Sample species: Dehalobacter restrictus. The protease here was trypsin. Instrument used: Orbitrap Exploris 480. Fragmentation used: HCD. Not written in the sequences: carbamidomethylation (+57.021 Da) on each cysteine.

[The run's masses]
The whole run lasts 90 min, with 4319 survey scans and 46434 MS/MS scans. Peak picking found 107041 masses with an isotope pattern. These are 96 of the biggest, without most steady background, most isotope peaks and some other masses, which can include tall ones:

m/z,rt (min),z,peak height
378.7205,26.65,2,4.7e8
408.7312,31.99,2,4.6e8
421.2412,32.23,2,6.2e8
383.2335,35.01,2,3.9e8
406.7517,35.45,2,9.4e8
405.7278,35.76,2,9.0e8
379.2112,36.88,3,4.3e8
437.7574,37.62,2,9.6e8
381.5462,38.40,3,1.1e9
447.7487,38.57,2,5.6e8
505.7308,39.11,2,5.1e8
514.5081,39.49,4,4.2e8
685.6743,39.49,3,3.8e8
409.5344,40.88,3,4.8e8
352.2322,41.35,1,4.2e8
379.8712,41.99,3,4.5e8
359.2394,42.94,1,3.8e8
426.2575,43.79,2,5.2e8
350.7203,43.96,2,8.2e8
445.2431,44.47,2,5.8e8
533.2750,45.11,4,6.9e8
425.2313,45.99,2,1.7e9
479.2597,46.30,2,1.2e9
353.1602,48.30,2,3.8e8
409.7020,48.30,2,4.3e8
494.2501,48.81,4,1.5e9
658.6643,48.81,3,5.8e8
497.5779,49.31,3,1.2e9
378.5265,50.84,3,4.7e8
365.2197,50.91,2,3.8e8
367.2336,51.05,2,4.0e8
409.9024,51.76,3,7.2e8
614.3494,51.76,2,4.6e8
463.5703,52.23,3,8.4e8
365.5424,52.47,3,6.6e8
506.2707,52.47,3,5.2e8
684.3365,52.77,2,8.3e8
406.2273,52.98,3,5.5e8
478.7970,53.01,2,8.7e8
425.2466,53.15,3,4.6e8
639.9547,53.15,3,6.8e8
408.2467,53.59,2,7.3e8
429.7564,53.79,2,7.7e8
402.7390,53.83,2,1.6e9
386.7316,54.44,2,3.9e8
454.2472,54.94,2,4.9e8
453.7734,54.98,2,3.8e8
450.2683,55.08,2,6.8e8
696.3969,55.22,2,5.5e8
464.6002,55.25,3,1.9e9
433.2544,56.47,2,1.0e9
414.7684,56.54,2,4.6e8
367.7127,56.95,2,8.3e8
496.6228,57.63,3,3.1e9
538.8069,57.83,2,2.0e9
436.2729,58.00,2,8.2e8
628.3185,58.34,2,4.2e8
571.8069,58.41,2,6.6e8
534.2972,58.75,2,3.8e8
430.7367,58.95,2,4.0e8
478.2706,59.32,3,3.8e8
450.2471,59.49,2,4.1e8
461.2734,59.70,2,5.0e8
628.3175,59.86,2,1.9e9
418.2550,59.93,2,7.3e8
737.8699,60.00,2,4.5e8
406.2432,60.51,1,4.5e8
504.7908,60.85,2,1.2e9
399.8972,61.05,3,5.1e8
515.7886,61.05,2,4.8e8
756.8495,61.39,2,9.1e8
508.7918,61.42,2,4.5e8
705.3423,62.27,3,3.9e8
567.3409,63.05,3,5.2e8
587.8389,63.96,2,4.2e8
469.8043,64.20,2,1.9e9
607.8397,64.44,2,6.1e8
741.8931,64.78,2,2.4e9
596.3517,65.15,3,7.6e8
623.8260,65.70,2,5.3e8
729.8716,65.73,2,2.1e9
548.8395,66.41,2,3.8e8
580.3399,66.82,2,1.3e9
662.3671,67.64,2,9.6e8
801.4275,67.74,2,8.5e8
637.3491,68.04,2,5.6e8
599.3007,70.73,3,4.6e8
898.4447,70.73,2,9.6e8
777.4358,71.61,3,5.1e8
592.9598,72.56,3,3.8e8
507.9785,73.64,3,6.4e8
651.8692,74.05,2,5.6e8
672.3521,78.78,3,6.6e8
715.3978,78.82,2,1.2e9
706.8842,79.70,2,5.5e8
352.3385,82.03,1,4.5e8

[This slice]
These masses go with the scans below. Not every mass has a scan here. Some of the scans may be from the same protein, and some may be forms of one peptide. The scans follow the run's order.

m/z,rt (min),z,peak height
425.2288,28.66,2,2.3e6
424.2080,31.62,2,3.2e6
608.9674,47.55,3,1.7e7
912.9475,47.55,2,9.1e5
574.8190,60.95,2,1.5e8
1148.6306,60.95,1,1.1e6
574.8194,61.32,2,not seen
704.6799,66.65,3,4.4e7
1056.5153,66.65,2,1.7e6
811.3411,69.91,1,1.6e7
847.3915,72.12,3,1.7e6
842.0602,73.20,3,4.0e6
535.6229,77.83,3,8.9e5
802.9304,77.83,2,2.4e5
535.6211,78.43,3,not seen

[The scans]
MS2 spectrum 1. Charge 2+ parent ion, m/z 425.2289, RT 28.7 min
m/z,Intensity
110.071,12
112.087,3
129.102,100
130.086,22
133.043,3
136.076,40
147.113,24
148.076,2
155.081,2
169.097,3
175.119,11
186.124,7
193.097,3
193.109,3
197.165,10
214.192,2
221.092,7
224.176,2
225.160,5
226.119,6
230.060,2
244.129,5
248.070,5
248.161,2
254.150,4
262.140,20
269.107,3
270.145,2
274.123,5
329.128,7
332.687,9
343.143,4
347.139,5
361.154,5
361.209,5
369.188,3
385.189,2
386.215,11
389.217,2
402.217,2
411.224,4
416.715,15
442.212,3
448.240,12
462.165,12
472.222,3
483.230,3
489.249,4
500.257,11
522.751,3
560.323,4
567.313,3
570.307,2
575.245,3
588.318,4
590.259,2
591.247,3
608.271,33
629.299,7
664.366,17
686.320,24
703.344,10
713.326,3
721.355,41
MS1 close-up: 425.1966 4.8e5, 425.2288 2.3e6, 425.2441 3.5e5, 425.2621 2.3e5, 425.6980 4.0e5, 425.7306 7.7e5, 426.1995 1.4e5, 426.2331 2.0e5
Ion assignments: y1 147.113; y2 262.140; y3 361.209; y4 448.240; y5 608.271; y6 721.355; b3 402.217; b4 489.249; b5 588.318; b6 703.344; y1-H2O 129.102; y1-NH3 130.086; y2-H2O 244.129; y5-H2O 590.259; y5-NH3 591.247; b2-H2O 224.176; b2-NH3 225.160; b3-NH3 385.189; b4-NH3 472.222; b5-H2O 570.307; b6-NH3 686.320; a2 214.192; a5 560.323; parent-NH3^2 416.715; internal-CS-H2O 230.060; internal-CS 248.070; internal-LC 274.123; internal-CSV-H2O 329.128; internal-LCS-H2O 343.143; internal-CSV 347.139; internal-LCS 361.154; internal-CSVD 462.165; Imm-C(cam) 133.043
Proposed sequence: KLCSVDK (prob. 99%)
From: 3-isopropylmalate dehydrogenase (leuB, A0A857DKW9)

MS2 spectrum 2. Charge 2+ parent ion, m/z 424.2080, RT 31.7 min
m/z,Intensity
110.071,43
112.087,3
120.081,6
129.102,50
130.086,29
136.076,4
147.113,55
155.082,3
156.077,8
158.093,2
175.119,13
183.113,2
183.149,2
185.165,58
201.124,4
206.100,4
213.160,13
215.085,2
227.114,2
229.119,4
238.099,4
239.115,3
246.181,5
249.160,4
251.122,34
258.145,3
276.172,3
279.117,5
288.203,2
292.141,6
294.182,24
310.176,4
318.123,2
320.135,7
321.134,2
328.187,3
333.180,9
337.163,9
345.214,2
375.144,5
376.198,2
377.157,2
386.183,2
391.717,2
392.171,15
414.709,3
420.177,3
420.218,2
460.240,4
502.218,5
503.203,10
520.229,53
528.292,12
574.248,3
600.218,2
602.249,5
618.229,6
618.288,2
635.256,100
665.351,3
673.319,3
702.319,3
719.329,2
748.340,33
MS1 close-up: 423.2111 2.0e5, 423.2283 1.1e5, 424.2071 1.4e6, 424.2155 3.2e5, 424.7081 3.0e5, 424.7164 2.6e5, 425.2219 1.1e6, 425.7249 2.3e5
Ion assignments: y1 175.119; y3 392.171; y4 520.229; y5 635.256; y6 748.340; b2 213.160; b3 328.187; y1-NH3 158.093; y2-NH3 318.123; y3-NH3 375.144; y4-H2O 502.218; y4-NH3 503.203; y5-NH3 618.229; b3-H2O 310.176; a2 185.165; internal-LD-CO 201.124; internal-LD 229.119; Imm-R-NH3 112.087
Proposed sequence: VLDQGCR (prob. 99%)
From: 3-isopropylmalate dehydrogenase (leuB, A0A857DKW9)

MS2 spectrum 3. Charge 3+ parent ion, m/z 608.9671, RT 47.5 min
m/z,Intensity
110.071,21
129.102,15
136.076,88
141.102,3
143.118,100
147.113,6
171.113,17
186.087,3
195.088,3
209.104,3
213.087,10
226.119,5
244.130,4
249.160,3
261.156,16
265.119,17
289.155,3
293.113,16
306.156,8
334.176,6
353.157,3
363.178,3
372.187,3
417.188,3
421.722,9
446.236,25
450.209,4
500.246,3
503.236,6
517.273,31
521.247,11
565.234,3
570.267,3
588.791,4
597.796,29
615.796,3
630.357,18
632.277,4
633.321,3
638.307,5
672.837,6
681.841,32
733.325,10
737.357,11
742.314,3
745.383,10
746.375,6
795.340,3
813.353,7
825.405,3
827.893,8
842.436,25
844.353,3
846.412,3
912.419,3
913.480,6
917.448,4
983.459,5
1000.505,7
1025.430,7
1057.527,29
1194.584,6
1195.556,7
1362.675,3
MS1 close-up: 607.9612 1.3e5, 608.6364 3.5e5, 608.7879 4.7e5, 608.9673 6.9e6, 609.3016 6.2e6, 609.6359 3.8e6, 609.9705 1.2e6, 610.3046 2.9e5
Ion assignments: y1 147.113; y2 261.156; y4 446.236; y5 517.273; y6 630.357; y7 745.383; y8 842.436; y8^2 421.722; y9 913.480; y10 1000.505; y11 1057.527; y12 1194.584; y12^2 597.796; y13^2 633.321; y14 1362.675; y14^2 681.841; y16^2 827.893; b2 171.113; b3 334.176; b9 912.419; b10 983.459; y1-H2O 129.102; y2-NH3 244.130; y3-NH3 372.187; y5-NH3 500.246; y12-H2O^2 588.791; y14-H2O^2 672.837; y15-H2O^2 737.357; a2 143.118; internal-GQ 186.087; internal-HG 195.088; internal-AH 209.104; internal-PD 213.087; internal-YE-CO 265.119; internal-YE 293.113; internal-PAH 306.156; internal-AHGS 353.157; internal-PAHG 363.178; internal-PAHGS 450.209; internal-PAHGSA 521.247; Imm-H 110.071; Imm-Y 136.076
Proposed sequence: GLYEPAHGSAPDIAGQNK (prob. 99%)
From: 3-isopropylmalate dehydrogenase (leuB, A0A857DKW9)

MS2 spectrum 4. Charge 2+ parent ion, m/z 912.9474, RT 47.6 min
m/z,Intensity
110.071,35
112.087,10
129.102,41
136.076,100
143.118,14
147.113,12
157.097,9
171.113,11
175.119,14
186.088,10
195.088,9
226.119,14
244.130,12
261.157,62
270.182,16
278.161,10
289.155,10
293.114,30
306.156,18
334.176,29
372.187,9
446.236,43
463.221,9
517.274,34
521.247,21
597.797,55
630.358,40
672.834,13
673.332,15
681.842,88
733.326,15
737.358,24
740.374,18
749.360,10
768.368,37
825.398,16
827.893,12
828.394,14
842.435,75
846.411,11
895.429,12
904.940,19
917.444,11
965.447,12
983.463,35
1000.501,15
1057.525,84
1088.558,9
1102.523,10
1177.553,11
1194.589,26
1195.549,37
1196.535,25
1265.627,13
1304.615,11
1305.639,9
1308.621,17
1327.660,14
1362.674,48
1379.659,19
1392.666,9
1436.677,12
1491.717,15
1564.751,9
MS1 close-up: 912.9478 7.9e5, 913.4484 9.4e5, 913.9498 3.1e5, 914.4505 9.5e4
Same neutral mass as scan 3, at another charge and at about the same time. Recurring here: scan 3's y8, y10, y11, y12, y12^2, y14, y14^2 and y16^2.
Ion assignments: y1 147.113; y2 261.157; y4 446.236; y5 517.274; y6 630.358; y8 842.435; y10 1000.501; y11 1057.525; y12 1194.589; y12^2 597.797; y13 1265.627; y14 1362.674; y14^2 681.842; y15 1491.717; y16^2 827.893; b2 171.113; b3 334.176; b4 463.221; b7 768.368; b8 825.398; b10 983.463; b12 1195.549; b13 1308.621; b14 1379.659; b15 1436.677; b16 1564.751; y1-H2O 129.102; y2-NH3 244.130; y3-NH3 372.187; y12-NH3 1177.553; y14-H2O^2 672.834; y14-NH3^2 673.332; y15-H2O^2 737.358; b10-H2O 965.447; a2 143.118; a7 740.374; internal-GQ 186.088; internal-HG 195.088; internal-YE 293.114; internal-PAH 306.156; internal-PAHGSA 521.247; Imm-H 110.071; Imm-Y 136.076; y16^2 iso1 828.394
Proposed sequence: GLYEPAHGSAPDIAGQNK (prob. 99%)
From: 3-isopropylmalate dehydrogenase (leuB, A0A857DKW9)

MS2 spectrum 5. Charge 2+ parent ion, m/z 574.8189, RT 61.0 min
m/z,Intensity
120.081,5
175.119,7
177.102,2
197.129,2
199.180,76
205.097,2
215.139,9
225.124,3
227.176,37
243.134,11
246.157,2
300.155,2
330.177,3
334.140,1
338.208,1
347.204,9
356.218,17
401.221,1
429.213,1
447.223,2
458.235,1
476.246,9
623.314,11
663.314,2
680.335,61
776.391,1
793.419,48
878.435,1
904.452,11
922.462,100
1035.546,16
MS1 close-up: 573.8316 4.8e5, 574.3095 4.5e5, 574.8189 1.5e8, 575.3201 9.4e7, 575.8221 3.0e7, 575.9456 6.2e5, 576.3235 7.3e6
Ion assignments: y1 175.119; y2 246.157; y3 347.204; y4 476.246; y5 623.314; y6 680.335; y7 793.419; y8 922.462; y9 1035.546; b2 227.176; b3 356.218; y3-NH3 330.177; y4-H2O 458.235; y6-NH3 663.314; y7-NH3 776.391; y8-H2O 904.452; b3-H2O 338.208; a2 199.180; internal-GF-CO 177.102; internal-GF 205.097; internal-IE-CO 215.139; internal-IE-H2O 225.124; internal-IE 243.134; internal-ELG 300.155; internal-GFE 334.140; internal-ELGF 447.223; Imm-F 120.081
Proposed sequence: IIELGFETAR (prob. 99%)
From: 3-isopropylmalate dehydrogenase (leuB, A0A857DKW9)

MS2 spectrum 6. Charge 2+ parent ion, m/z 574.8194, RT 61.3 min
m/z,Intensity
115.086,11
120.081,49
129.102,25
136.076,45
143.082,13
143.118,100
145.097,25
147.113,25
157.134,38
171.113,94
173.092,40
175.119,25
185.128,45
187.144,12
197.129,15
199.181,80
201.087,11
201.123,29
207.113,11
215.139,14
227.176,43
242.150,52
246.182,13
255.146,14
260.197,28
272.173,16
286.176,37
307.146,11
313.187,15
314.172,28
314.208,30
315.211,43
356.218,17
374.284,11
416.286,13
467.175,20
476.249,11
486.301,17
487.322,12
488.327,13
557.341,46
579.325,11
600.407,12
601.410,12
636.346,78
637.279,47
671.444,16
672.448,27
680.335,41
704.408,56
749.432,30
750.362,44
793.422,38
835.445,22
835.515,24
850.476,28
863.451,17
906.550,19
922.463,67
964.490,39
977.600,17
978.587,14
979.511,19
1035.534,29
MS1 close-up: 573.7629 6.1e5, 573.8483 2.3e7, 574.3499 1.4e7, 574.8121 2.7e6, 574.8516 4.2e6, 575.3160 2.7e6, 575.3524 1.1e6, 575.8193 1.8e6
The same precursor as scan 5 and at about the same time. The peaks in common include that scan's b2, b3, y1, y4, y6, y7 and y8.
Ion assignments: y1 175.119; y4 476.249; y6 680.335; y7 793.422; y8 922.463; b2 227.176; b3 356.218; a2 199.181; Imm-F 120.081
Proposed sequence: IIELGFETAR (prob. 99%)
From: 3-isopropylmalate dehydrogenase (leuB, A0A857DKW9)
Probable second peptide in the scan: VAAAYAIAGIVK (2+, m/z 573.85): y1 147.113; b2 171.113; b3 242.150; y2 246.182; b4 313.187; y4 416.286; y5 487.322; y6 600.407; y7 671.444

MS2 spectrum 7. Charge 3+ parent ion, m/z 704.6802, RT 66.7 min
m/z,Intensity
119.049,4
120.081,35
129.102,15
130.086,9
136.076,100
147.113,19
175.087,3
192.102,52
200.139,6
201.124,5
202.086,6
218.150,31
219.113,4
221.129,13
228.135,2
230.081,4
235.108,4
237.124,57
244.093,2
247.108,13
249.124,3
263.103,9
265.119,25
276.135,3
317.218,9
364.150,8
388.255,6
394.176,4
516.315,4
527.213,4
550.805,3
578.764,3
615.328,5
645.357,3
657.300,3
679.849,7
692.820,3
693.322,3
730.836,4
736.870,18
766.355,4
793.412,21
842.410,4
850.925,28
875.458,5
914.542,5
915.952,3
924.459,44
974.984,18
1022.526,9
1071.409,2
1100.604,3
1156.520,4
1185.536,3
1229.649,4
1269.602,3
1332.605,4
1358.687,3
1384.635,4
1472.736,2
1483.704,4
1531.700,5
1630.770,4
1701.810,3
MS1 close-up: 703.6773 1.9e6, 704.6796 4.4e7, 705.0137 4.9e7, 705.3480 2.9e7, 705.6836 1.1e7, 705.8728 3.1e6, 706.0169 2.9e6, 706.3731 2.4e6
Ion assignments: y1 147.113; y2 218.150; y3 317.218; y4 388.255; y5 516.315; y6 645.357; y8 914.542; y10 1100.604; y10^2 550.805; y11 1229.649; y11^2 615.328; y12 1358.687; y12^2 679.849; y13 1472.736; y13^2 736.870; y14^2 793.412; y15^2 850.925; y16^2 924.459; y17^2 974.984; b2 265.119; b4 527.213; y1-H2O 129.102; y1-NH3 130.086; y2-H2O 200.139; y2-NH3 201.124; y15-NH3^2 842.410; y16-NH3^2 915.952; b2-H2O 247.108; b3-H2O 394.176; a2 237.124; internal-TF-CO 221.129; internal-LN 228.135; internal-FD-CO 235.108; internal-NE 244.093; internal-TF 249.124; internal-FD 263.103; internal-TFD 364.150; Imm-F 120.081; Imm-Y 136.076
Proposed sequence: YTFDLNEEADRIEQAVAK (prob. 99%)
From: 3-isopropylmalate dehydrogenase (leuB, A0A857DKW9)

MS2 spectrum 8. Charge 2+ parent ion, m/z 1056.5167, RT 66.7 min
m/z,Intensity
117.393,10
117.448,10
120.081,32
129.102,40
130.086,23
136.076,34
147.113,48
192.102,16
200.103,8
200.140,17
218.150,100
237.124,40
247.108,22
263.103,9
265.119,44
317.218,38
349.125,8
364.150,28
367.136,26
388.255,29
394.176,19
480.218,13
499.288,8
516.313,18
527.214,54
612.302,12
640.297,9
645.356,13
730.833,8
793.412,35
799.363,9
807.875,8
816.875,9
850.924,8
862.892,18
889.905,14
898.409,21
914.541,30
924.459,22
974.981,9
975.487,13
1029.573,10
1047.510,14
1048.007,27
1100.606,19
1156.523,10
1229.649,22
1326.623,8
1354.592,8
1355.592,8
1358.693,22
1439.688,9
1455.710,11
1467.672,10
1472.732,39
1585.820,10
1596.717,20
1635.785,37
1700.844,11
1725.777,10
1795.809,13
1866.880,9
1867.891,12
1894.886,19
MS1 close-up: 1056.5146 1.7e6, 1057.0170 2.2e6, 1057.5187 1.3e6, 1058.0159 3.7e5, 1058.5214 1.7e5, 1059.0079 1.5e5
The same neutral mass as scan 7, in a different charge state and at about the same time. Shared peaks include scan 7's y10, y11, y12, y13, y14^2, y15^2, y16^2 and y17^2.
Ion assignments: y1 147.113; y2 218.150; y3 317.218; y4 388.255; y5 516.313; y6 645.356; y8 914.541; y9 1029.573; y10 1100.606; y11 1229.649; y12 1358.693; y13 1472.732; y14 1585.820; y14^2 793.412; y15 1700.844; y15^2 850.924; y16^2 924.459; y17^2 974.981; b2 265.119; b4 527.214; b5 640.297; b11 1354.592; b12 1467.672; b13 1596.717; b14^2 862.892; b15 1795.809; b15^2 898.409; b16 1894.886; y1-H2O 129.102; y1-NH3 130.086; y2-H2O 200.140; y5-NH3 499.288; y13-NH3 1455.710; b2-H2O 247.108; b3-H2O 394.176; b15-NH3^2 889.905; a2 237.124; a5 612.302; a12 1439.688; a16 1866.880; parent-H2O^2 1047.510; parent-NH3^2 1048.007; internal-QA 200.103; internal-FD 263.103; internal-TFD 364.150; Imm-F 120.081; Imm-Y 136.076; y17^2 iso1 975.487; b11 iso1 1355.592; a16 iso1 1867.891
Proposed sequence: YTFDLNEEADRIEQAVAK (prob. 99%)
From: 3-isopropylmalate dehydrogenase (leuB, A0A857DKW9)

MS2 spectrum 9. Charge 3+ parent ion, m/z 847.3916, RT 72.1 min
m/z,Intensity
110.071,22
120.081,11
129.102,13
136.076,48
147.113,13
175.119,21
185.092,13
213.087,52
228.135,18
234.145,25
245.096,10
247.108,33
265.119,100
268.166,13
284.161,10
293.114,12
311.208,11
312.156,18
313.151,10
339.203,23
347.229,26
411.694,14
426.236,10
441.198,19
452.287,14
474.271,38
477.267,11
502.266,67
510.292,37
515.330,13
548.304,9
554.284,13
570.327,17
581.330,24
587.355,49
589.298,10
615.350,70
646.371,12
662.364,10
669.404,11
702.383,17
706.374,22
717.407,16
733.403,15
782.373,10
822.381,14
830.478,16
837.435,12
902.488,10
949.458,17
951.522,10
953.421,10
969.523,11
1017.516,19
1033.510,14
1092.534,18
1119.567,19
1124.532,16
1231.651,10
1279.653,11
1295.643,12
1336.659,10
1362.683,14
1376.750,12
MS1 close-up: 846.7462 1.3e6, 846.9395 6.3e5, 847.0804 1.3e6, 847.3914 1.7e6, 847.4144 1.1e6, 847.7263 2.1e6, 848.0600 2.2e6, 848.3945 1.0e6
Ion assignments: y1 175.119; y4 515.330; y5 646.371; y6 717.407; y8 902.488; y9 1017.516; y11 1279.653; y13^2 782.373; y19^2 1124.532; b2 293.114; y12-CH4SO 1362.683; y19-CH4SO^2 1092.534; a2 265.119; internal-PDV 312.156; internal-PDVE 441.198; internal-PDVEL 554.284; Imm-H 110.071; Imm-Y 136.076
Proposed sequence: EYPDVELMHM(ox)YVDNAAMQLVR (prob. 85%); or none of these (prob. 15%)
From: 3-isopropylmalate dehydrogenase (leuB, A0A857DKW9)
Probable second peptide in the scan: VSM(ox)PGMMDTILNLGLNEGTASGVSK (3+, m/z 846.75): y1 147.113; y2 234.145; y5 477.267; y6 548.304; y8 706.374; y10 949.458; y12 1119.567

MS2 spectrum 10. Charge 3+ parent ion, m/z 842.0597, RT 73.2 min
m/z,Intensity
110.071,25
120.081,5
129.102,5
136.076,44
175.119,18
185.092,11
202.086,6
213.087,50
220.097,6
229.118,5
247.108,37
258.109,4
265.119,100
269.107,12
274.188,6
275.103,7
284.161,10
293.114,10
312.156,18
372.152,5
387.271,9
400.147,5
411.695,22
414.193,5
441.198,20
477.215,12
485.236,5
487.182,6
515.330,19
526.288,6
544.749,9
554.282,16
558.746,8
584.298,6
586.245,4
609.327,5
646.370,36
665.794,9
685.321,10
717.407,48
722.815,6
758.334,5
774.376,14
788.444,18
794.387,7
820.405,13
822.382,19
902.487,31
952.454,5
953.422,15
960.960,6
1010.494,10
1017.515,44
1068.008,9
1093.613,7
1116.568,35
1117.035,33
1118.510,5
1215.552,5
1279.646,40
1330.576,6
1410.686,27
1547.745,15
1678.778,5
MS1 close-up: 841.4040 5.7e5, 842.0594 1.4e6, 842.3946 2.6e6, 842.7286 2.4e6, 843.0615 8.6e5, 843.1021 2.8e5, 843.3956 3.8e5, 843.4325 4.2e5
Compared with scan 9, this peptide measures about 16.00 Da lighter. Shared peaks include that scan's b2, y1, y4, y5, y6, y8, y9 and y11. Moved by the same mass, divided by the ion's charge: that scan's y13^2 to 774.376.
Ion assignments: y1 175.119; y2 274.188; y3 387.271; y4 515.330; y5 646.370; y6 717.407; y7 788.444; y8 902.487; y9 1017.515; y11 1279.646; y12 1410.686; y13 1547.745; y13^2 774.376; y14 1678.778; y16^2 960.960; y17^2 1010.494; y18^2 1068.008; b2 293.114; y16-NH3^2 952.454; b2-H2O 275.103; b3-H2O 372.152; b4-H2O 487.182; b5-H2O 586.245; a2 265.119; internal-PD-CO 185.092; internal-PD 213.087; internal-VE 229.118; internal-MH 269.107; internal-PDV 312.156; internal-MHM 400.147; internal-PDVE 441.198; internal-PDVEL 554.282; internal-PDVELM 685.321; Imm-H 110.071; Imm-Y 136.076
Proposed sequence: EYPDVELMHMYVDNAAMQLVR (prob. 99%)
From: 3-isopropylmalate dehydrogenase (leuB, A0A857DKW9)

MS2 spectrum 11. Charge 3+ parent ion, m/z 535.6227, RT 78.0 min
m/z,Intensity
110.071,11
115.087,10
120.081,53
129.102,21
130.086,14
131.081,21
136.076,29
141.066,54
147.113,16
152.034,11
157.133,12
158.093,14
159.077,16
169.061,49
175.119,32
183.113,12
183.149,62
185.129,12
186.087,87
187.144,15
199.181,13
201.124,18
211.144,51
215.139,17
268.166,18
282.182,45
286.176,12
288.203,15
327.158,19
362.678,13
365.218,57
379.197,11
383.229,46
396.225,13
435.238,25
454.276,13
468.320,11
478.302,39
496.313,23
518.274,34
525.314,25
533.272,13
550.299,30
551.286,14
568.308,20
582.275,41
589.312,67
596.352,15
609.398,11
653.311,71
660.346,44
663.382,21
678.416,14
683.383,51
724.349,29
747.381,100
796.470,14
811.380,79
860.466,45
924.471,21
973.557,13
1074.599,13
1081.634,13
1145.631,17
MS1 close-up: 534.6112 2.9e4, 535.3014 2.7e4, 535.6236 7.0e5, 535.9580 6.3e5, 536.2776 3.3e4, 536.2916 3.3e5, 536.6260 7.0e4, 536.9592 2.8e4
Ion assignments: y1 175.119; y2 288.203; y3 435.238; y4 582.275; y5 653.311; y5^2 327.158; y6 724.349; y6^2 362.678; y7 811.380; y8 924.471; b2 186.087; b4 396.225; b6 568.308; y4-CH4SO 518.274; y5-CH4SO 589.312; y6-CH4SO 660.346; y7-CH4SO 747.381; y8-CH4SO 860.466; y10-CH4SO 1074.599; y11-CH4SO 1145.631; b2-NH3 169.061; b4-NH3 379.197; b6-H2O 550.299; b6-NH3 551.286; b7-H2O 663.382; a2 158.093; internal-LAT-H2O 268.166; internal-PLA 282.182; internal-LAT 286.176; internal-PLAT 383.229; internal-PLATI 496.313; internal-PLATIL 609.398
Proposed sequence: ANPLATILSAAM(ox)M(ox)LR (prob. 99%)
From: 3-isopropylmalate dehydrogenase (leuB, A0A857DKW9)

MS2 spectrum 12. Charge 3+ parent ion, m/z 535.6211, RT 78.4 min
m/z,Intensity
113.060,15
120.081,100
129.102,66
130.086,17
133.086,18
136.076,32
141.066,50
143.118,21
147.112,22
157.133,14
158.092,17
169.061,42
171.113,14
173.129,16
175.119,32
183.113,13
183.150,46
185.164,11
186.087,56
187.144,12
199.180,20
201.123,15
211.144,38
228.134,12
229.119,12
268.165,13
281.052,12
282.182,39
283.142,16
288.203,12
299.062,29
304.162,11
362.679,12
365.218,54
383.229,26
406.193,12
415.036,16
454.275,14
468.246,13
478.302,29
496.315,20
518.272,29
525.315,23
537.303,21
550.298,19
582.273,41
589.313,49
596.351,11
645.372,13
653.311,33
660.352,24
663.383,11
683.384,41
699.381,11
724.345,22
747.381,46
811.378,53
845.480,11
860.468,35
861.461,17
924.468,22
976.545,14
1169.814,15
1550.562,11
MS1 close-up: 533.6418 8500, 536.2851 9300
Same precursor as scan 11 and at about the same time. Recurring here: scan 11's y1, y2, y4, y5, y6, y6^2, y7 and y8.
Ion assignments: y1 175.119; y2 288.203; y4 582.273; y5 653.311; y6 724.345; y6^2 362.679; y7 811.378; y7^2 406.193; y8 924.468; b2 186.087; b3 283.142; y4-CH4SO 518.272; y5-CH4SO 589.313; y6-CH4SO 660.352; y7-CH4SO 747.381; y8-CH4SO 860.468; b2-NH3 169.061; b6-H2O 550.298; b7-H2O 663.383; a2 158.092; internal-PLA 282.182; internal-PLAT 383.229; internal-PLATI 496.315
Proposed sequence: ANPLATILSAAM(ox)M(ox)LR (prob. 99%)
From: 3-isopropylmalate dehydrogenase (leuB, A0A857DKW9)

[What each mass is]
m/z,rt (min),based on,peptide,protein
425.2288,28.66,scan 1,KLCSVDK,leuB
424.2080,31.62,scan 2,VLDQGCR,leuB
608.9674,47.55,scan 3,GLYEPAHGSAPDIAGQNK,leuB
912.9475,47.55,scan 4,GLYEPAHGSAPDIAGQNK,leuB
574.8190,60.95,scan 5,IIELGFETAR,leuB
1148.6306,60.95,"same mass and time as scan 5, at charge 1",IIELGFETAR,leuB
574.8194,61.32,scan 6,IIELGFETAR,leuB
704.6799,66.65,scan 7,YTFDLNEEADRIEQAVAK,leuB
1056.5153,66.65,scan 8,YTFDLNEEADRIEQAVAK,leuB
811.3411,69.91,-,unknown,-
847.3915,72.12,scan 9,EYPDVELMHM(ox)YVDNAAMQLVR,leuB
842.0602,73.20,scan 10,EYPDVELMHMYVDNAAMQLVR,leuB
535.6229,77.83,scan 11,ANPLATILSAAM(ox)M(ox)LR,leuB
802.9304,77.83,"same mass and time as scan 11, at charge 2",ANPLATILSAAM(ox)M(ox)LR,leuB
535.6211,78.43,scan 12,ANPLATILSAAM(ox)M(ox)LR,leuB

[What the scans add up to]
- Scans 1, 2, 3, 4, 5, 6, 7, 8, 9, 10, 11 and 12: 7 peptides of 3-isopropylmalate dehydrogenase (leuB, A0A857DKW9). These scans cover residues 168-177, 182-188, 208-228 and 270-327 of its 352 residues.